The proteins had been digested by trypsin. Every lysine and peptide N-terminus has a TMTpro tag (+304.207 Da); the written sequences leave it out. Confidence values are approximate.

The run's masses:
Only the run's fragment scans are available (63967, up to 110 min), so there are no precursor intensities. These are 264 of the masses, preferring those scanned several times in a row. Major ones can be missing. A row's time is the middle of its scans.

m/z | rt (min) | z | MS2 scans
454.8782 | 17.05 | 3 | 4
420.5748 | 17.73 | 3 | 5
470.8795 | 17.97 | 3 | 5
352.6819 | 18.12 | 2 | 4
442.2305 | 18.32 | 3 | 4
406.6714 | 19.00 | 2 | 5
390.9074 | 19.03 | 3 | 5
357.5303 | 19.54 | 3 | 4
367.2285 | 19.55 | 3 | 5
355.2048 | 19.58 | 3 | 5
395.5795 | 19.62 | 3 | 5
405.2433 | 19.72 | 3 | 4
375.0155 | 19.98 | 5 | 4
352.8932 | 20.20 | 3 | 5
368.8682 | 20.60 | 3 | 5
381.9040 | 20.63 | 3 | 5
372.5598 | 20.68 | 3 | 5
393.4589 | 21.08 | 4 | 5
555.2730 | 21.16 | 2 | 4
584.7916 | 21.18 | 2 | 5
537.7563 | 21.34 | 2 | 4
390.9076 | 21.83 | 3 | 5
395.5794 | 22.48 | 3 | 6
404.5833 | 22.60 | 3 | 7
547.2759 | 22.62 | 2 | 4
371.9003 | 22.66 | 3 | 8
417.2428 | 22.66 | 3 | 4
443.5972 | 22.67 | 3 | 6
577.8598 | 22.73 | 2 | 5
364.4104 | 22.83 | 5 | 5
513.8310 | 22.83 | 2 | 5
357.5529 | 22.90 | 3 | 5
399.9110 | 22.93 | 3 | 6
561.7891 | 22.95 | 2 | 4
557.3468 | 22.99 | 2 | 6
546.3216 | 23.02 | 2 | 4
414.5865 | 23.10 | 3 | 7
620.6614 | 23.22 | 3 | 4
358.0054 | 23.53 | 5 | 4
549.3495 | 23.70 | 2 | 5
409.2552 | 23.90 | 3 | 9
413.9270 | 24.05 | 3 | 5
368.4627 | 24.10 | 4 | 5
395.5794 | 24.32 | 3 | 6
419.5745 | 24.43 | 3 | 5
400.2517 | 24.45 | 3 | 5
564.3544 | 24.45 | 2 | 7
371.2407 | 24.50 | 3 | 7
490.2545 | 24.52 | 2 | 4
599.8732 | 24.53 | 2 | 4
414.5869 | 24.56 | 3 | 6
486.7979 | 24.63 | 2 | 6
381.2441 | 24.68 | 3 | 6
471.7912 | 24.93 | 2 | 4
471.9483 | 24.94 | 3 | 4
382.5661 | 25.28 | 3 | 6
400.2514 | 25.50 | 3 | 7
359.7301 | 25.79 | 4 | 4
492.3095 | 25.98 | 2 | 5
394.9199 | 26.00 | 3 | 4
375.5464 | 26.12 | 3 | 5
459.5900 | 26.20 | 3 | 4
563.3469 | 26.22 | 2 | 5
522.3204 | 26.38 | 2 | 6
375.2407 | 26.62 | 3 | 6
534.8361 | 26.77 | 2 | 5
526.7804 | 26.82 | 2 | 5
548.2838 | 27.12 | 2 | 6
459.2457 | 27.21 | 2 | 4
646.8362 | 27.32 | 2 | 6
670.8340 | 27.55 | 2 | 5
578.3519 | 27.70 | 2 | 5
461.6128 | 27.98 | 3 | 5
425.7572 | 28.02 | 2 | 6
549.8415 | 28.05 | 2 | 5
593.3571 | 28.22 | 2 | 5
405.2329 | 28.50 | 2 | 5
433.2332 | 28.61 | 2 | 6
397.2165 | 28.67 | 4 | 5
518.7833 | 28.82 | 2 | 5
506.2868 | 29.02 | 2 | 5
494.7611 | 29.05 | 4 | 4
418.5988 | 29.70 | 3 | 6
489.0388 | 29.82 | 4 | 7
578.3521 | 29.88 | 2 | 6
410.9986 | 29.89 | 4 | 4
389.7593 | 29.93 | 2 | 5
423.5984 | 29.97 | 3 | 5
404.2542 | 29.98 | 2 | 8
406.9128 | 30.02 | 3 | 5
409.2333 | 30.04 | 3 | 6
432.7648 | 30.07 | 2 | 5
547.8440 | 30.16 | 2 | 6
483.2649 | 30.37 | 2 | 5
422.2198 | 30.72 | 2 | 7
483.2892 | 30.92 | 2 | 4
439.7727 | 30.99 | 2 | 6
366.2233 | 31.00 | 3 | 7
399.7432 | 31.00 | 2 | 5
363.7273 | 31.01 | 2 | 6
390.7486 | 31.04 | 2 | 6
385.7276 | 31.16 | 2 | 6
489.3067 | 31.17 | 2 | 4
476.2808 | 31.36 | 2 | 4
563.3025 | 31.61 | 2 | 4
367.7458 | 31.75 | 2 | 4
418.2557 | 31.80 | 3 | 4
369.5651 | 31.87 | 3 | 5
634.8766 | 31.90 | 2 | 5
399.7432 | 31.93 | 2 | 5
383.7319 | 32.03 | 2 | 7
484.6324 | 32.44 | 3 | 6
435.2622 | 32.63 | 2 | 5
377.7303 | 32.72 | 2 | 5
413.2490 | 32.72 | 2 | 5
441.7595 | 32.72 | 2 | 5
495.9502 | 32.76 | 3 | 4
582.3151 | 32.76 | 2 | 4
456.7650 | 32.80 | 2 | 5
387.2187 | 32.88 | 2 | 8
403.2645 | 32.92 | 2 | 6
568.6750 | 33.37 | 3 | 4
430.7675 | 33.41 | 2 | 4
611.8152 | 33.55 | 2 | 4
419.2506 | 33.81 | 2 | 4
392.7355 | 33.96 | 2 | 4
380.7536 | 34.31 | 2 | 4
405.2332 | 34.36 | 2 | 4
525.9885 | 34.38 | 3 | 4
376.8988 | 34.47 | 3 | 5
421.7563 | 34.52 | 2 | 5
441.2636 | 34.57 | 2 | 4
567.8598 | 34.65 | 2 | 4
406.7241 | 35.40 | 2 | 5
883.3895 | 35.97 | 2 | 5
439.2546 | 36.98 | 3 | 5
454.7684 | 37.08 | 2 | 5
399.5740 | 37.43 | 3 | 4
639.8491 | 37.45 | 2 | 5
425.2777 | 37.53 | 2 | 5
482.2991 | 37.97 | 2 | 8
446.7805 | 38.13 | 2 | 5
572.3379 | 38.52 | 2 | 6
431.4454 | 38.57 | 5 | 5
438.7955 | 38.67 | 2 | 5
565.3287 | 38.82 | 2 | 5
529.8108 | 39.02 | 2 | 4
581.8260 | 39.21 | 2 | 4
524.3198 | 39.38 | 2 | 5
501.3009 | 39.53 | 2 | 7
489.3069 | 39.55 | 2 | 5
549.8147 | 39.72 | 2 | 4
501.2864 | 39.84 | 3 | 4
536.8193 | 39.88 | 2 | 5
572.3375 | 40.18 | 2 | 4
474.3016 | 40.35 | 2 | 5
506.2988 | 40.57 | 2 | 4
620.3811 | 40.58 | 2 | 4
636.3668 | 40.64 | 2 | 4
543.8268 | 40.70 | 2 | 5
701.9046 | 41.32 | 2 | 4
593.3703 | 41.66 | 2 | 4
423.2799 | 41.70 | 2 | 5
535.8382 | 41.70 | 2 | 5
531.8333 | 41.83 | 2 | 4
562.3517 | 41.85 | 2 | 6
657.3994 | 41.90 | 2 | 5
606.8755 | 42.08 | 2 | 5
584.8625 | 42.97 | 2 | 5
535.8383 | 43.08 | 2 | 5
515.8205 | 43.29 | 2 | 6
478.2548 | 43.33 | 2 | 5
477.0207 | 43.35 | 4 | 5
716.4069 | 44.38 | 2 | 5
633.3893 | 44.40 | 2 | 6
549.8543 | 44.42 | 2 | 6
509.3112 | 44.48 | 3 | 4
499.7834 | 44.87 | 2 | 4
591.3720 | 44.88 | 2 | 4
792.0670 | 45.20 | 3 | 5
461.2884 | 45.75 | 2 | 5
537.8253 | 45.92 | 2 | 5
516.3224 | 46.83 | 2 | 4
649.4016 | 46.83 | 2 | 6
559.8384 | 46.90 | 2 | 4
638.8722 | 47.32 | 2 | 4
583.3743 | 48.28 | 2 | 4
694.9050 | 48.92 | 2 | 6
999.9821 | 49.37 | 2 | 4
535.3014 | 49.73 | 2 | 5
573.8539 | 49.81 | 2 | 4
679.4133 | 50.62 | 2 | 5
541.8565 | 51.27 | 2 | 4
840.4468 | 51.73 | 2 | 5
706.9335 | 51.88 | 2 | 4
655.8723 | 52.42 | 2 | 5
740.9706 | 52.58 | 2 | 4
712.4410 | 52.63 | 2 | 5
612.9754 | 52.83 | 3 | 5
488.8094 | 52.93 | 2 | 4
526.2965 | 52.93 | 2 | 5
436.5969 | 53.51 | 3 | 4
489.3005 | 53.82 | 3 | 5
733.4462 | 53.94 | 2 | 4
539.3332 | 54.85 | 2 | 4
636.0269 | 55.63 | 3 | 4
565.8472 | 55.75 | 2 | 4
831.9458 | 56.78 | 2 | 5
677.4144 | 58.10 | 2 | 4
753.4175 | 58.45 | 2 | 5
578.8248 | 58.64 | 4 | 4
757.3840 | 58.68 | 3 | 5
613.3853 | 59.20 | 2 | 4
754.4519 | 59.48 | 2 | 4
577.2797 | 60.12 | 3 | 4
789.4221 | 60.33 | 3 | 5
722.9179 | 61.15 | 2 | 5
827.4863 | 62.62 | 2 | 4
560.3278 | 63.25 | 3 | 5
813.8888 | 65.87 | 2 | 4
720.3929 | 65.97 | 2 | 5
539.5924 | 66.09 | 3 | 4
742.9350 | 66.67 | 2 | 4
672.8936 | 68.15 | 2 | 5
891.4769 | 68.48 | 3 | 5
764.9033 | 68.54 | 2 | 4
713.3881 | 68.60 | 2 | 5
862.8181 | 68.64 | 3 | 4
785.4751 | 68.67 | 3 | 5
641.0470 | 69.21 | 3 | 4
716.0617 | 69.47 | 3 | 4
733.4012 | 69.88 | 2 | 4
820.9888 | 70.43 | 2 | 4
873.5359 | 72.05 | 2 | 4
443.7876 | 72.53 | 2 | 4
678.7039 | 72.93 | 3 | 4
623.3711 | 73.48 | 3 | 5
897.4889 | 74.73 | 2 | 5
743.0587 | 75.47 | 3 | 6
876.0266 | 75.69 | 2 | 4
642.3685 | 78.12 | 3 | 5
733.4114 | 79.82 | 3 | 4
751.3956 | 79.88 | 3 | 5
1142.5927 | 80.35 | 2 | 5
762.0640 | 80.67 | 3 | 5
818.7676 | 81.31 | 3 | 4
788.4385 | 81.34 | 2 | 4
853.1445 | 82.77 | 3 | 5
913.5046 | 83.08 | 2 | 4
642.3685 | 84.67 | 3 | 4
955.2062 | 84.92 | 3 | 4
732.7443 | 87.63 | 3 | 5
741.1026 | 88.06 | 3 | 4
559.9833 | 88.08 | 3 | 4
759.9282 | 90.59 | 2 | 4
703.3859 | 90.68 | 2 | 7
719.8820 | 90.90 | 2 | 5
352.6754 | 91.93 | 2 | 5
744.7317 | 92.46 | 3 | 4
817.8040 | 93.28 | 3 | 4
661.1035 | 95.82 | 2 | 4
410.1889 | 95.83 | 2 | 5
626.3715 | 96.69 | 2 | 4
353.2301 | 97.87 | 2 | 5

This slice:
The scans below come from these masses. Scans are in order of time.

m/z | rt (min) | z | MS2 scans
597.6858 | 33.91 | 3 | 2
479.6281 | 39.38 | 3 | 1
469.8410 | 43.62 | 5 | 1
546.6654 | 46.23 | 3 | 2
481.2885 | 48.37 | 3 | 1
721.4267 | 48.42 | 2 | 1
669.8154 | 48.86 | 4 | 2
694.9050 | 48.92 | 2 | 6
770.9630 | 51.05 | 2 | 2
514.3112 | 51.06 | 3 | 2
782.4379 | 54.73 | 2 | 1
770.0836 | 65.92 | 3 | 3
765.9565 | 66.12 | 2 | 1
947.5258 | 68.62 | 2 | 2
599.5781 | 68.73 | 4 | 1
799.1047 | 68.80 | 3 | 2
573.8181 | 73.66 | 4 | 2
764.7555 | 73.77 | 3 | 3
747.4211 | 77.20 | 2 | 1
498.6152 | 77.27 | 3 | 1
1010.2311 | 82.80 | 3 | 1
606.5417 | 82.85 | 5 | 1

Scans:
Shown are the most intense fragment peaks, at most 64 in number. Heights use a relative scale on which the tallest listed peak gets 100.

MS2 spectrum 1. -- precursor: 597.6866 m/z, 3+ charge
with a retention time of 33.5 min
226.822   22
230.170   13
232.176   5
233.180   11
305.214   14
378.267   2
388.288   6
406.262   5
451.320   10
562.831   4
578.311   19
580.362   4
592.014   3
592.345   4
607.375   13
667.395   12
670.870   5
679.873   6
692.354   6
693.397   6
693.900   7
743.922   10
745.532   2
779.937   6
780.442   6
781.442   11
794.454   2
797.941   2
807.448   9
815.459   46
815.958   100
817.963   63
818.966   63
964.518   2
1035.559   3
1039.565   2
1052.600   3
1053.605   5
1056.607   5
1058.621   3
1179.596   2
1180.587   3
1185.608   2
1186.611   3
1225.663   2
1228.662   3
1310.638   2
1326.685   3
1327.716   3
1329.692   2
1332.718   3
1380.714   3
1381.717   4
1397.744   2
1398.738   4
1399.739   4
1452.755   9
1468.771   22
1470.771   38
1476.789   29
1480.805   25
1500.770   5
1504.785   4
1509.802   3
Sequence: TGDNKSEK
Confidence in the match: highly likely
Peak assignments: intact tag = 305.21, a1 = 378.27, b1 = 406.26, y1 = 451.32, b5++ = 562.83, b3 = 578.31, y2 = 580.36, parent-NH3+++ = 592.01, parent-NH3+++ isotope = 592.35, y5++ = 607.38, y3 = 667.40, b7++ = 670.87, b4 = 692.35, y7++ = 693.40, y7++ isotope = 693.90

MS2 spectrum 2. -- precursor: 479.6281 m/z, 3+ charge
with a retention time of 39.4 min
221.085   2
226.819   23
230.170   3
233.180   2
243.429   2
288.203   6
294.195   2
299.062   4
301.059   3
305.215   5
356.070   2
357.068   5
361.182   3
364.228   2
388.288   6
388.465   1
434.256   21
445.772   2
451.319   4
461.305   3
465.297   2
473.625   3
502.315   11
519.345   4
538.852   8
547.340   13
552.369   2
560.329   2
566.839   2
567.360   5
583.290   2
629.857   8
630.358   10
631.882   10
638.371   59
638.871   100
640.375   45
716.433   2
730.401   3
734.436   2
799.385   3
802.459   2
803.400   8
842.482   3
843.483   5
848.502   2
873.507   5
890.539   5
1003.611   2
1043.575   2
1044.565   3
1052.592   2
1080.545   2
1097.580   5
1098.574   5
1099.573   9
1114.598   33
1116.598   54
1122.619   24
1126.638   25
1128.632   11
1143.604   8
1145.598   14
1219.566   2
Sequence: ELPKGER
Confidence in the match: highly likely
Peak assignments: intact tag = 305.22, y3 = 361.18, b1 = 434.26, y5++ = 445.77, parent-H2O+++ = 473.63, y6++ = 502.32, a2 = 519.35, b4++ = 538.85, b2 = 547.34, b5++ = 567.36, b6++ = 631.88, y5-NH3 = 873.51, y5 = 890.54, y6 = 1003.61

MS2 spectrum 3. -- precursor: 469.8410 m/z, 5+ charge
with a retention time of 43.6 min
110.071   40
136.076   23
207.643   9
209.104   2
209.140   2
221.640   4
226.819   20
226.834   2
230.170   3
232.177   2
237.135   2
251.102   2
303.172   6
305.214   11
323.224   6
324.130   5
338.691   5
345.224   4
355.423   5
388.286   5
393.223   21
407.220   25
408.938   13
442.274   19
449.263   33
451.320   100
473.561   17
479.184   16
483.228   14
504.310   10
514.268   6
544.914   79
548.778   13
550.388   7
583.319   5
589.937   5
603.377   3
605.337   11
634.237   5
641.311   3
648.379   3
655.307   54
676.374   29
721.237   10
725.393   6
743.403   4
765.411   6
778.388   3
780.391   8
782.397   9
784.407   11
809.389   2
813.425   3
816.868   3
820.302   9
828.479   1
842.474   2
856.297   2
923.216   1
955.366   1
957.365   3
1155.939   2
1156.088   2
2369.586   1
Sequence: no confident match

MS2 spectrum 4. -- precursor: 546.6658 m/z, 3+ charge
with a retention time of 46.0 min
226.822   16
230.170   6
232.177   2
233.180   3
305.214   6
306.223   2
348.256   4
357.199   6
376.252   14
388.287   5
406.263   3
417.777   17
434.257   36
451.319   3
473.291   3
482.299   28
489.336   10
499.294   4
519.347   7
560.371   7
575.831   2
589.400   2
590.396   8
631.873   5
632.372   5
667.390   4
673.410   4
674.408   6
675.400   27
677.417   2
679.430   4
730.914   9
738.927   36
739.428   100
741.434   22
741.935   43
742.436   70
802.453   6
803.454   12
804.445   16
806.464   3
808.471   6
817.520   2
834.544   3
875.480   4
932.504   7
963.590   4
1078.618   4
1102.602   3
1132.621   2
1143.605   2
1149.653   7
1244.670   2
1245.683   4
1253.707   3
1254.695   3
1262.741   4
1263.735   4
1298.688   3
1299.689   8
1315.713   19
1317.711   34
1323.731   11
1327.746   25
Sequence: ALADEAGVKR
Confidence in the match: almost certain
Peak assignments: intact tag = 305.21, a1 = 348.26, b1 = 376.25, y5++ = 417.78, y6-H2O++ = 473.29, y6++ = 482.30, b2 = 489.34, b3 = 560.37, internal-GVK = 589.40, y2-NH3 = 590.40, y9++ = 631.87, y9++ isotope = 632.37, b4 = 675.40, b5 = 804.45, y5-NH3 = 817.52, y5 = 834.54, b6 = 875.48, b7 = 932.50, y6 = 963.59, y7 = 1078.62, y8-NH3 = 1132.62, y8 = 1149.65, y9 = 1262.74, y9 isotope = 1263.74

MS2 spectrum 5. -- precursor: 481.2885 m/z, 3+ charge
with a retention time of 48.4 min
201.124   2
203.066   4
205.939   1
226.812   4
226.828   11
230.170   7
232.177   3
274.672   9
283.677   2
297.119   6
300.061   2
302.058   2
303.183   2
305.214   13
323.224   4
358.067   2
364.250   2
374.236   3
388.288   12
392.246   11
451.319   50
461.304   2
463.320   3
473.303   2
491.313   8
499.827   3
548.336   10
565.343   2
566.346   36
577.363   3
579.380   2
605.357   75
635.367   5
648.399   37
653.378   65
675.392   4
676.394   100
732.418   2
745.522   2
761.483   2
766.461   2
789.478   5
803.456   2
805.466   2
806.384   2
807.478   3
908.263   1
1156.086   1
Sequence: SVGGAISDK
Confidence in the match: almost certain
Peak assignments: internal-IS = 201.12, internal-SD = 203.07, y2-H2O++ = 274.67, y2++ = 283.68, intact tag = 305.21, a1 = 364.25, b1 = 392.25, y1 = 451.32, a2 = 463.32, b2-H2O = 473.30, b2 = 491.31, b3 = 548.34, y2 = 566.35, a4 = 577.36, b4 = 605.36, y3-H2O = 635.37, a5 = 648.40, y3 = 653.38, b5 = 676.39, a6 = 761.48, y4 = 766.46, b6 = 789.48

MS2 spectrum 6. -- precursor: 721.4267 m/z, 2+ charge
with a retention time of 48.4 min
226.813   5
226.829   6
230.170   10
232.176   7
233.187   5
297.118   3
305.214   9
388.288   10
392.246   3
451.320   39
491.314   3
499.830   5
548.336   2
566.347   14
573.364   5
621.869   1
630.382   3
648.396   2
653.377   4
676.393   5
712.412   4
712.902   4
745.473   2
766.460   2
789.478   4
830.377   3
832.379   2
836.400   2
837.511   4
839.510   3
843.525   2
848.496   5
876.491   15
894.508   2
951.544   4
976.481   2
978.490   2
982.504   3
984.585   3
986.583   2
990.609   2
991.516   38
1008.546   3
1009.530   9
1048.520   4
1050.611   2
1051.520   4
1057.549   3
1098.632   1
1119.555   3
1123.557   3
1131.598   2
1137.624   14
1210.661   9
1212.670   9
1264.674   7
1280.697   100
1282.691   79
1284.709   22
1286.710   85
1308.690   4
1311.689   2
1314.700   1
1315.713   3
The same neutral mass as scan 5, in a different charge state and at about the same time. Shared peaks include that scan's b2, b3, b5, b6, y1, y2, y3 and y4.
Sequence: SVGGAISDK
Confidence in the match: almost certain
Peak assignments: intact tag = 305.21, b1 = 392.25, y1 = 451.32, b2 = 491.31, b3 = 548.34, y2 = 566.35, a5 = 648.40, y3 = 653.38, b5 = 676.39, y4 = 766.46, b6 = 789.48, y7 = 951.54, y8 = 1050.61

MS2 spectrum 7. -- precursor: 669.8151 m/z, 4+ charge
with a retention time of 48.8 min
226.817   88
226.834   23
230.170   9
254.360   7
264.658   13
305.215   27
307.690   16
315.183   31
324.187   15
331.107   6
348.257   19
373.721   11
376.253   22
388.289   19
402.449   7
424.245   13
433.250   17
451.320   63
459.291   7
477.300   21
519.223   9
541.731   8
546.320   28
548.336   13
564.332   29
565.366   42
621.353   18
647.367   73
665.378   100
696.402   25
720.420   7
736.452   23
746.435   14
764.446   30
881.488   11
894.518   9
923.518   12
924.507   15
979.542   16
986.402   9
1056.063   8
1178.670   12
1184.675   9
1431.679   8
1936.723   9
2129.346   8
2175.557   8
Sequence: none found

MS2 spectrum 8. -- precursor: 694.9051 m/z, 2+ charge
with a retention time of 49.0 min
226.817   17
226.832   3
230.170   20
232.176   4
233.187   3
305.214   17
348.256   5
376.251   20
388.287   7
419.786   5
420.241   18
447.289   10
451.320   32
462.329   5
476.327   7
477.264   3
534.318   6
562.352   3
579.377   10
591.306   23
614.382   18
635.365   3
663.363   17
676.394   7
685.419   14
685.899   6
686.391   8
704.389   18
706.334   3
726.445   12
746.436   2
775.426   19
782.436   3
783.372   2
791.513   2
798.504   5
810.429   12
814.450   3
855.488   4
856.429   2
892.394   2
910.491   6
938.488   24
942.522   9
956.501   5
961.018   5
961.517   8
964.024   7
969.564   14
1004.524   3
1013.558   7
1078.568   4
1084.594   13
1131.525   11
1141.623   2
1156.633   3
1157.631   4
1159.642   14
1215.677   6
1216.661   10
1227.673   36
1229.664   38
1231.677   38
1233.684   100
Sequence: AASEFQK
Confidence in the match: almost certain
Peak assignments: intact tag = 305.21, a1 = 348.26, b1 = 376.25, b2 = 447.29, y1 = 451.32, b3 = 534.32, y2-NH3 = 562.35, y2 = 579.38, a4 = 635.37, b4 = 663.36, parent-H2O++ = 685.90, parent-NH3++ = 686.39, y3 = 726.45, a5 = 782.44, b5 = 810.43, y4 = 855.49, a6 = 910.49, b6 = 938.49, y5 = 942.52, y6 = 1013.56

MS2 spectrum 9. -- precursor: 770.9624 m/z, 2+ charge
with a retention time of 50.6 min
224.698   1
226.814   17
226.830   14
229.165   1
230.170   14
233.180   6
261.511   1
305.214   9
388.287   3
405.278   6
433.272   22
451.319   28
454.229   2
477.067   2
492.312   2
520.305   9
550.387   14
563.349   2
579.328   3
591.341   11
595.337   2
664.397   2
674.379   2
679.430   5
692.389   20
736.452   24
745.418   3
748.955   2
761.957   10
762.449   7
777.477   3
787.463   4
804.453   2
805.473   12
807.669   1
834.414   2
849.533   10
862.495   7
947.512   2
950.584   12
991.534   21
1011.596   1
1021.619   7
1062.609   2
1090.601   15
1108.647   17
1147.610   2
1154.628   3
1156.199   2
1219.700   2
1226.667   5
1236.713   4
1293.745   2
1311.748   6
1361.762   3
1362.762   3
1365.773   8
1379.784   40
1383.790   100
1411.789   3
Sequence: QSATLGEVK
Confidence in the match: almost certain
Peak assignments: intact tag = 305.21, a1 = 405.28, b1 = 433.27, y1 = 451.32, a2 = 492.31, b2 = 520.31, y2 = 550.39, a3 = 563.35, b3 = 591.34, a4 = 664.40, b4-H2O = 674.38, y3 = 679.43, b4 = 692.39, y4 = 736.45, parent-H2O++ = 761.96, parent-NH3++ = 762.45, a5 = 777.48, b5-H2O = 787.46, b5 = 805.47, y5 = 849.53, b6 = 862.50, y6 = 950.58, b7 = 991.53, y7 = 1021.62, a8 = 1062.61, b8 = 1090.60, y8 = 1108.65

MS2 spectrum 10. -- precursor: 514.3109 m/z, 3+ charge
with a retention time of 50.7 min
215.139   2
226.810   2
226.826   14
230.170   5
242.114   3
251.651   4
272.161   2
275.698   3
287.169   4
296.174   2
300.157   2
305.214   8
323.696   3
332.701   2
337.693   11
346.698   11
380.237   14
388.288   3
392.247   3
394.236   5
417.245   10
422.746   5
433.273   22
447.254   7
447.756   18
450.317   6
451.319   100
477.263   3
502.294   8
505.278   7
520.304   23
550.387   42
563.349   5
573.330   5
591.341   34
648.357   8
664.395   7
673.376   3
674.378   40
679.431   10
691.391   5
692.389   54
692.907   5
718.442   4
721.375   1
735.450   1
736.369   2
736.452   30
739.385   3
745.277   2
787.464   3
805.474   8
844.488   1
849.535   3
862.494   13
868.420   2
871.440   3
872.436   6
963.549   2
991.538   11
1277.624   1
Same neutral mass as scan 9, at another charge and at about the same time. Recurring here: scan 9's b5, b6, b7, y1, y2, y3, y4 and y5.
Sequence: QSATLGEVK
Confidence in the match: almost certain
Peak assignments: internal-TL = 215.14, internal-TLG = 272.16, y2++ = 275.70, internal-LGE = 300.16, intact tag = 305.21, b1 = 433.27, y1 = 451.32, b2-H2O = 502.29, b2 = 520.30, y2 = 550.39, a3 = 563.35, b3-H2O = 573.33, b3 = 591.34, a4 = 664.40, b4-H2O = 674.38, y3 = 679.43, b4 = 692.39, y4-H2O = 718.44, y4 = 736.45, b5-H2O = 787.46, b5 = 805.47, b6-H2O = 844.49, y5 = 849.54, b6 = 862.49, b7 = 991.54

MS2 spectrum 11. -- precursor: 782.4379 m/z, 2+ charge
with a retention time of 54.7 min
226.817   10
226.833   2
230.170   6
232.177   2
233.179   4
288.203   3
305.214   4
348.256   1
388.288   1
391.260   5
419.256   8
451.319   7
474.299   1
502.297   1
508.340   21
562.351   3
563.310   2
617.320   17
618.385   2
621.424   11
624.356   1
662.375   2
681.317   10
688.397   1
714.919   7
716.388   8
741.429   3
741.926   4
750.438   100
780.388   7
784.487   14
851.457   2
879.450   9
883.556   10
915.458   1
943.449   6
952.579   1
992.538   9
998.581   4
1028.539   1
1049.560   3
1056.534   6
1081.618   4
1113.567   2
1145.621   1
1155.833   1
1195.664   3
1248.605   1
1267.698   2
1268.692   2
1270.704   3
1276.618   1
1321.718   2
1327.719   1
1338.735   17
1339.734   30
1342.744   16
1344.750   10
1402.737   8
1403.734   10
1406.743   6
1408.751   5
Sequence: NM(+15.99)DVYLGK
Confidence in the match: almost certain
Peak assignments: intact tag = 305.21, a1 = 391.26, b1 = 419.26, y1 = 451.32, b2-CH4SO = 502.30, y2 = 508.34, b3-CH4SO = 617.32, y3 = 621.42, b3 = 681.32, b4-CH4SO = 716.39, parent-CH4SO++ = 750.44, b4 = 780.39, y4 = 784.49, b5-CH4SO = 879.45, y5 = 883.56, a5 = 915.46, b5 = 943.45, b6-CH4SO = 992.54, y6 = 998.58, a6 = 1028.54, b7-CH4SO = 1049.56, b6 = 1056.53, y7-CH4SO = 1081.62, y7 = 1145.62

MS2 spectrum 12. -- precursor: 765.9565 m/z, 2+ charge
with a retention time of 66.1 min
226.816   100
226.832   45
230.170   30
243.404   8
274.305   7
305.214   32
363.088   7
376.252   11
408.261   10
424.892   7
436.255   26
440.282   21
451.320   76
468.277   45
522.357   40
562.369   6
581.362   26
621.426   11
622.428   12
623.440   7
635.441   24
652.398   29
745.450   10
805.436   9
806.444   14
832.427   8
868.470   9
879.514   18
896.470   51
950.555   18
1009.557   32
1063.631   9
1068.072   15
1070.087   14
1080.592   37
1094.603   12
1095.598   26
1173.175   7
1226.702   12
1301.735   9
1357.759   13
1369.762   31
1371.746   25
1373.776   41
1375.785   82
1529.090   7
Sequence: YLADEIAK
Confidence in the match: almost certain
Peak assignments: intact tag = 305.21, a1 = 440.28, y1 = 451.32, b1 = 468.28, y2 = 522.36, b2 = 581.36, y3 = 635.44, b3 = 652.40, a5 = 868.47, y5 = 879.51, b5 = 896.47, y6 = 950.56, b6 = 1009.56, y7 = 1063.63, b7 = 1080.59

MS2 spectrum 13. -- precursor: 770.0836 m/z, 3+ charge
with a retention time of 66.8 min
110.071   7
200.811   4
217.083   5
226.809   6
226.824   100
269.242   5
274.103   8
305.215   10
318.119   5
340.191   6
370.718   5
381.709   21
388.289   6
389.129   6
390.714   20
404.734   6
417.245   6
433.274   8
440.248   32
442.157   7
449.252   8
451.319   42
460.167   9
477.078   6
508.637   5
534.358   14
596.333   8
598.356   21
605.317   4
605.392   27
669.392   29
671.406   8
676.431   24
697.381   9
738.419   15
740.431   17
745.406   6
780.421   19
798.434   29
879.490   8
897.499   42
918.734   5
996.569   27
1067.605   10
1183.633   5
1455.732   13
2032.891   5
Sequence: QYTTVVADTGDIAAM(+15.99)K
Confidence in the match: almost certain
Peak assignments: internal-DT = 217.08, internal-DTG = 274.10, intact tag = 305.22, y4++ = 370.72, internal-DTGD = 389.13, b1 = 433.27, y1 = 451.32, y2-CH4SO = 534.36, b2 = 596.33, y2 = 598.36, y3-CH4SO = 605.39, y3 = 669.39, y4-CH4SO = 676.43, b3 = 697.38, y4 = 740.43, b4-H2O = 780.42, b4 = 798.43, b5-H2O = 879.49, b5 = 897.50, b6 = 996.57, b7 = 1067.61, b11 = 1455.73

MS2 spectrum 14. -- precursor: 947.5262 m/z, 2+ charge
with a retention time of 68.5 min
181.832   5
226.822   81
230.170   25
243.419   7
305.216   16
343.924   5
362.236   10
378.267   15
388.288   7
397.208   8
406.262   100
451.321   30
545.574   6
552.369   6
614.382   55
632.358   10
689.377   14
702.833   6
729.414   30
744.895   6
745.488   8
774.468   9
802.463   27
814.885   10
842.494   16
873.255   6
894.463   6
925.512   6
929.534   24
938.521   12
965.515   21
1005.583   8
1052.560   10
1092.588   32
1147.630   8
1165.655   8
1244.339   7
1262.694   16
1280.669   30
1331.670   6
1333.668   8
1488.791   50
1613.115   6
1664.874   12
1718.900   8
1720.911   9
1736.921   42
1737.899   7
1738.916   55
Sequence: TPEGLYSIDYK
Confidence in the match: more likely than not
Also possible: TPEGIYSIDYK (less likely)
Leucine and isoleucine cannot be told apart here.
Peak assignments, taking the likeliest candidate: intact tag = 305.22, a1 = 378.27, internal-PEGL = 397.21, b1 = 406.26, y1 = 451.32, y2 = 614.38, b3 = 632.36, b4 = 689.38, y3 = 729.41, y10++ = 744.90, a5 = 774.47, b5 = 802.46, y4 = 842.49, y5 = 929.53, parent-H2O++ = 938.52, b7 = 1052.56, y6 = 1092.59, b8-H2O = 1147.63, y8 = 1262.69, b9 = 1280.67, y10 = 1488.79

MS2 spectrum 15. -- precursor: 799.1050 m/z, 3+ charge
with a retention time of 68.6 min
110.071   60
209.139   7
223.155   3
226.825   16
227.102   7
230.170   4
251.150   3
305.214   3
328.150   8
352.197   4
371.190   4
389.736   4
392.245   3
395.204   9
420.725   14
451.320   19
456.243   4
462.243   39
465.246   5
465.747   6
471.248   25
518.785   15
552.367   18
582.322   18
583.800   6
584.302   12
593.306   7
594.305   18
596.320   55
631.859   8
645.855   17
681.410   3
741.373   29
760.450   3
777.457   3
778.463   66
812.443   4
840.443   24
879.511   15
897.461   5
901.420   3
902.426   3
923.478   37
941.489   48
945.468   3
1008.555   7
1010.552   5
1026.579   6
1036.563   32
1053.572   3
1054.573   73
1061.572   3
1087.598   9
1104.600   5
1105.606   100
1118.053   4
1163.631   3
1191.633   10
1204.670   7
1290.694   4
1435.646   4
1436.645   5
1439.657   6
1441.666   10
Sequence: SSDFVTLHVPETPETK
Confidence in the match: almost certain
Peak assignments: H immonium = 110.07, internal-LH-CO = 223.16, internal-PE = 227.10, internal-LH = 251.15, intact tag = 305.21, internal-PET = 328.15, internal-TLH = 352.20, y4++ = 389.74, b1 = 392.25, y1 = 451.32, y2 = 552.37, b3 = 594.31, b8++ = 596.32, b9++ = 645.86, y3 = 681.41, b4 = 741.37, y4-H2O = 760.45, y4 = 778.46, a5 = 812.44, b5 = 840.44, y5 = 879.51, b6-H2O = 923.48, b6 = 941.49, y6 = 1008.56, a7 = 1026.58, b7-H2O = 1036.56, b7 = 1054.57, y7-H2O = 1087.60, y7 = 1105.61, a8 = 1163.63, b8 = 1191.63, y8 = 1204.67, b9 = 1290.69

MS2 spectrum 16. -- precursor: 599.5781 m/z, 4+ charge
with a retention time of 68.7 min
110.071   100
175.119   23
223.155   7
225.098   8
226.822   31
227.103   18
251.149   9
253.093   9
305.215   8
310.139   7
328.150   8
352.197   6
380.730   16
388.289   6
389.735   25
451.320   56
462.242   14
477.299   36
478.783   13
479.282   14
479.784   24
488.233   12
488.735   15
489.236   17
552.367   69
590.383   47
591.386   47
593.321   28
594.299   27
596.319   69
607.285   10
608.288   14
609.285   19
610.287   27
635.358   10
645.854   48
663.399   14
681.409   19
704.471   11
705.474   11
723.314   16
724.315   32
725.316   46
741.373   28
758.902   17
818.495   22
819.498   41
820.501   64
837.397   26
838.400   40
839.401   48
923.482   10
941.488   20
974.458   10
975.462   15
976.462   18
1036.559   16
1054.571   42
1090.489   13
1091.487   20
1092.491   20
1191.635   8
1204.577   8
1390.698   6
Same neutral mass as scan 15, in a different charge state and at about the same time. The peaks in common include scan 15's b7, b8, b8++, b9++, y1, y2, y3 and y4++.
Sequence: SSDFVTLHVPETPETK
Confidence in the match: almost certain
Peak assignments: H immonium = 110.07, intact tag = 305.22, internal-PET-H2O = 310.14, internal-PET = 328.15, internal-TLH = 352.20, y4-H2O++ = 380.73, y4++ = 389.74, y1 = 451.32, b2 = 479.28, y2 = 552.37, b3 = 594.30, b8++ = 596.32, b9++ = 645.85, y3-H2O = 663.40, y3 = 681.41, b4 = 741.37, b11++ = 758.90, b6-H2O = 923.48, b6 = 941.49, b7-H2O = 1036.56, b7 = 1054.57, b8 = 1191.64

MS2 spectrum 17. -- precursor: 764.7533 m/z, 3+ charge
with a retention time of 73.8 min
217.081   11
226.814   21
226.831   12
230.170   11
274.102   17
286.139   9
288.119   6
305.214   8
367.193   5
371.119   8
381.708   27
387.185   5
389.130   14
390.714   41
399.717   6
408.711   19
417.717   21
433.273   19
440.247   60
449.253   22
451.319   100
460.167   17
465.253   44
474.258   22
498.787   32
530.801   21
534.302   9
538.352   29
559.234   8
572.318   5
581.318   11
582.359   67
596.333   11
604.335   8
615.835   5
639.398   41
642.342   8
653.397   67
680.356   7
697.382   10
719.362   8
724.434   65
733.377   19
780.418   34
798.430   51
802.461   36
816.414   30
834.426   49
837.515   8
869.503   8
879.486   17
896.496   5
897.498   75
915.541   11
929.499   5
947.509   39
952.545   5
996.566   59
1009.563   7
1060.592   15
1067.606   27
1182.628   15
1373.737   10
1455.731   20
Relative to scan 13, this peptide measures about 15.99 Da lighter. Recurring here: scan 13's b2, b3, b4, b5, b6, b7, b11 and y1. Shifted by that mass: scan 13's y2 to 582.36, y3 to 653.40, y4 to 724.43.
Sequence: QYTTVVADTGDIAAMK
Confidence in the match: almost certain
Peak assignments: internal-DT = 217.08, internal-DTG = 274.10, internal-VAD = 286.14, internal-ADT = 288.12, intact tag = 305.21, internal-VADT = 387.19, internal-DTGD = 389.13, b1 = 433.27, y1 = 451.32, y2 = 582.36, b2 = 596.33, y3 = 653.40, b3-NH3 = 680.36, b3 = 697.38, y4 = 724.43, b4-H2O = 780.42, b4 = 798.43, y5 = 837.52, a5 = 869.50, b5-H2O = 879.49, b5 = 897.50, y6 = 952.55, b6 = 996.57, y7 = 1009.56, b7 = 1067.61, b8 = 1182.63, b11 = 1455.73
Apparently also in the isolation window: AGNGETILTSELYTSK, 3+, precursor 764.76. Ions: y2 = 538.35, b4 = 604.34, y3 = 639.40, b5 = 733.38, y4 = 802.46, b6 = 834.43, y5 = 915.54, b7 = 947.51, b8 = 1060.59

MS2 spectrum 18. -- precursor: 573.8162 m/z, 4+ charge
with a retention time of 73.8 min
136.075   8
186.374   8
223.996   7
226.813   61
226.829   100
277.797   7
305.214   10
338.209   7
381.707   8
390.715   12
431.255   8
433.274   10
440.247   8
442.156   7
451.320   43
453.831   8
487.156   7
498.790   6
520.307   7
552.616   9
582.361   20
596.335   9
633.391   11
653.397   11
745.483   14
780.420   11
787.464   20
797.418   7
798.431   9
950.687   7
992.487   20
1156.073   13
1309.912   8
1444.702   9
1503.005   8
Same neutral mass as scan 17, in a different charge state and at about the same time. Shared peaks include scan 17's b1, b2, b4, y1, y2 and y3.
Sequence: QYTTVVADTGDIAAMK
Confidence in the match: highly likely
Peak assignments: Y immonium = 136.08, intact tag = 305.21, b1 = 433.27, y1 = 451.32, y2 = 582.36, b2 = 596.34, y3 = 653.40, b4-H2O = 780.42, b4 = 798.43

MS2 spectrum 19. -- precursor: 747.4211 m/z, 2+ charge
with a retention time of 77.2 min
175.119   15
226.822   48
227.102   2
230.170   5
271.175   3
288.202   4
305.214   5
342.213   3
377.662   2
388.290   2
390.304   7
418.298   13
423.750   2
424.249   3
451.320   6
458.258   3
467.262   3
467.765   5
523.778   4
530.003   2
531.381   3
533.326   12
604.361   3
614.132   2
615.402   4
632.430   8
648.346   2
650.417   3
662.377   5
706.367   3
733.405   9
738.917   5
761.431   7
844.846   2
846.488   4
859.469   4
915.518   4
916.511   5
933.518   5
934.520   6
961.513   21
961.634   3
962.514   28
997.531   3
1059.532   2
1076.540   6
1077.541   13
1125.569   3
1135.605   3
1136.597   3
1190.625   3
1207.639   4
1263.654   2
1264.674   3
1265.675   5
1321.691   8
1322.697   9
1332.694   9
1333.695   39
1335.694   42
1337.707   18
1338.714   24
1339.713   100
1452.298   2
Sequence: IDAELSMAALR
Confidence in the match: almost certain
Peak assignments: y1 = 175.12, y2-NH3 = 271.18, y2 = 288.20, intact tag = 305.21, y3-NH3 = 342.21, a1 = 390.30, b1 = 418.30, b2 = 533.33, b3 = 604.36, y6 = 648.35, b4 = 733.41, y7 = 761.43, b5 = 846.49, b6-H2O = 915.52, b6 = 933.52, b6 isotope = 934.52, y9 = 961.51, y10 = 1076.54, b8 = 1135.61

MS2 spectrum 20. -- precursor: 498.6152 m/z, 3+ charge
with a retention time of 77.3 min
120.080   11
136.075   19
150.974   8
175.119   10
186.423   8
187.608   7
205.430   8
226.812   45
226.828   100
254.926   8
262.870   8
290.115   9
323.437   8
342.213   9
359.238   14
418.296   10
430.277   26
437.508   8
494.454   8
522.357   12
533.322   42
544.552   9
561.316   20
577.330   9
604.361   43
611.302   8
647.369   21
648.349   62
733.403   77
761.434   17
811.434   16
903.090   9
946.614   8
Same neutral mass as scan 19, at another charge and at about the same time. Recurring here: that scan's b1, b2, b3, b4, y1, y6 and y7.
Sequence: IDAELSMAALR
Confidence in the match: almost certain
Peak assignments: y1 = 175.12, internal-SMA = 290.12, y3-NH3 = 342.21, y3 = 359.24, b1 = 418.30, y4 = 430.28, b2 = 533.32, y5 = 561.32, b3 = 604.36, y6 = 648.35, b4 = 733.40, y7 = 761.43

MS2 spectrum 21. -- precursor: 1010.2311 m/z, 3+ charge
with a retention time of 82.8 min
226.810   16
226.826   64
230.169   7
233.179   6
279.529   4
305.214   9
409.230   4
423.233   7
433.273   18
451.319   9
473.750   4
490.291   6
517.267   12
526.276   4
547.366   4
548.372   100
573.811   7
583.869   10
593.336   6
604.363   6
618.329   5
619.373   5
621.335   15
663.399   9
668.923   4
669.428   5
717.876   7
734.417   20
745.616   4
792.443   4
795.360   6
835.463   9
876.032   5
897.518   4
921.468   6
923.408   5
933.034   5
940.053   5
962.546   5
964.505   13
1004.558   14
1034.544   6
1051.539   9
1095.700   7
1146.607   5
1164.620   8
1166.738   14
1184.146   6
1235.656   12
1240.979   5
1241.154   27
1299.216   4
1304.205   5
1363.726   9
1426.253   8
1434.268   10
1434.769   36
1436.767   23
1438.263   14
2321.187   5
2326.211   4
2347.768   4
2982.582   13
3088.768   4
Sequence: QGMITESLAQAEEAVAKDPK
Confidence in the match: almost certain
Peak assignments: intact tag = 305.21, b1 = 433.27, y1 = 451.32, b2 = 490.29, y2 = 548.37, y5++ = 583.87, a3 = 593.34, internal-AKD = 619.37, b3 = 621.34, y3 = 663.40, y7++ = 668.92, y7++ isotope = 669.43, b4 = 734.42, b5 = 835.46, y11++ = 897.52, y12++ = 933.03, b6 = 964.51, parent-NH3+++ = 1004.56, b7 = 1051.54, y4 = 1095.70, b8-H2O = 1146.61, b8 = 1164.62, y5 = 1166.74, b9 = 1235.66, b18++ = 1241.15, b10 = 1363.73, b11 = 1434.77

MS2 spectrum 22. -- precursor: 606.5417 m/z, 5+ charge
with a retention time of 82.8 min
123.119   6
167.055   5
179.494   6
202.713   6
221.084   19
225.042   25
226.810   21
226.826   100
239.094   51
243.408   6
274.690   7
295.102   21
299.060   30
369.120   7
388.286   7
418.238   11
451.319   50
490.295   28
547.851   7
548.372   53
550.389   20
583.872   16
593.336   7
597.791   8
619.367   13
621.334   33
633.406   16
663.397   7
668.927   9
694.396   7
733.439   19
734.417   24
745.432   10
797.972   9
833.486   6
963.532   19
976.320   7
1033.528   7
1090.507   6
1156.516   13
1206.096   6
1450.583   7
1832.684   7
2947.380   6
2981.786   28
The same neutral mass as scan 21, in a different charge state and at about the same time. Recurring here: scan 21's b2, b3, b4, y1, y2, y3, y5++ and y7++.
Sequence: QGMITESLAQAEEAVAKDPK
Confidence in the match: almost certain
Peak assignments: y2++ = 274.69, y1 = 451.32, b2 = 490.30, y2 = 548.37, y5++ = 583.87, a3 = 593.34, b3 = 621.33, y6++ = 633.41, y3 = 663.40, y7++ = 668.93, y8++ = 733.44, b4 = 734.42, y9++ = 797.97, y10++ = 833.49, b7-H2O = 1033.53

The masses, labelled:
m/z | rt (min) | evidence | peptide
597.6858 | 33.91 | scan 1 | TGDNKSEK
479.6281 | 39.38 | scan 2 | ELPKGER
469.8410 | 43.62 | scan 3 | unassigned
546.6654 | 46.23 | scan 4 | ALADEAGVKR
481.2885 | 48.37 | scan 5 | SVGGAISDK
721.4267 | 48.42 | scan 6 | SVGGAISDK
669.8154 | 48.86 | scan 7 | unassigned
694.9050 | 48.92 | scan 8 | AASEFQK
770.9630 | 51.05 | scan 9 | QSATLGEVK
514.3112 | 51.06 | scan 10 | QSATLGEVK
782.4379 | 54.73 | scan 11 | NM(+15.99)DVYLGK
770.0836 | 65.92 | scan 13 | QYTTVVADTGDIAAM(+15.99)K
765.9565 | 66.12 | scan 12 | YLADEIAK
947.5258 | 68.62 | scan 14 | TPEGLYSIDYK (I or L uncertain)
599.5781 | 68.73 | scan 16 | SSDFVTLHVPETPETK
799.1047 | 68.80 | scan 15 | SSDFVTLHVPETPETK
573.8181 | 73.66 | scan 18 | QYTTVVADTGDIAAMK
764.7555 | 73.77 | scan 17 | QYTTVVADTGDIAAMK
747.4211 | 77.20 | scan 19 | IDAELSMAALR
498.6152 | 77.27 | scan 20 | IDAELSMAALR
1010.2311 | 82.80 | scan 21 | QGMITESLAQAEEAVAKDPK
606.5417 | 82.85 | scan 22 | QGMITESLAQAEEAVAKDPK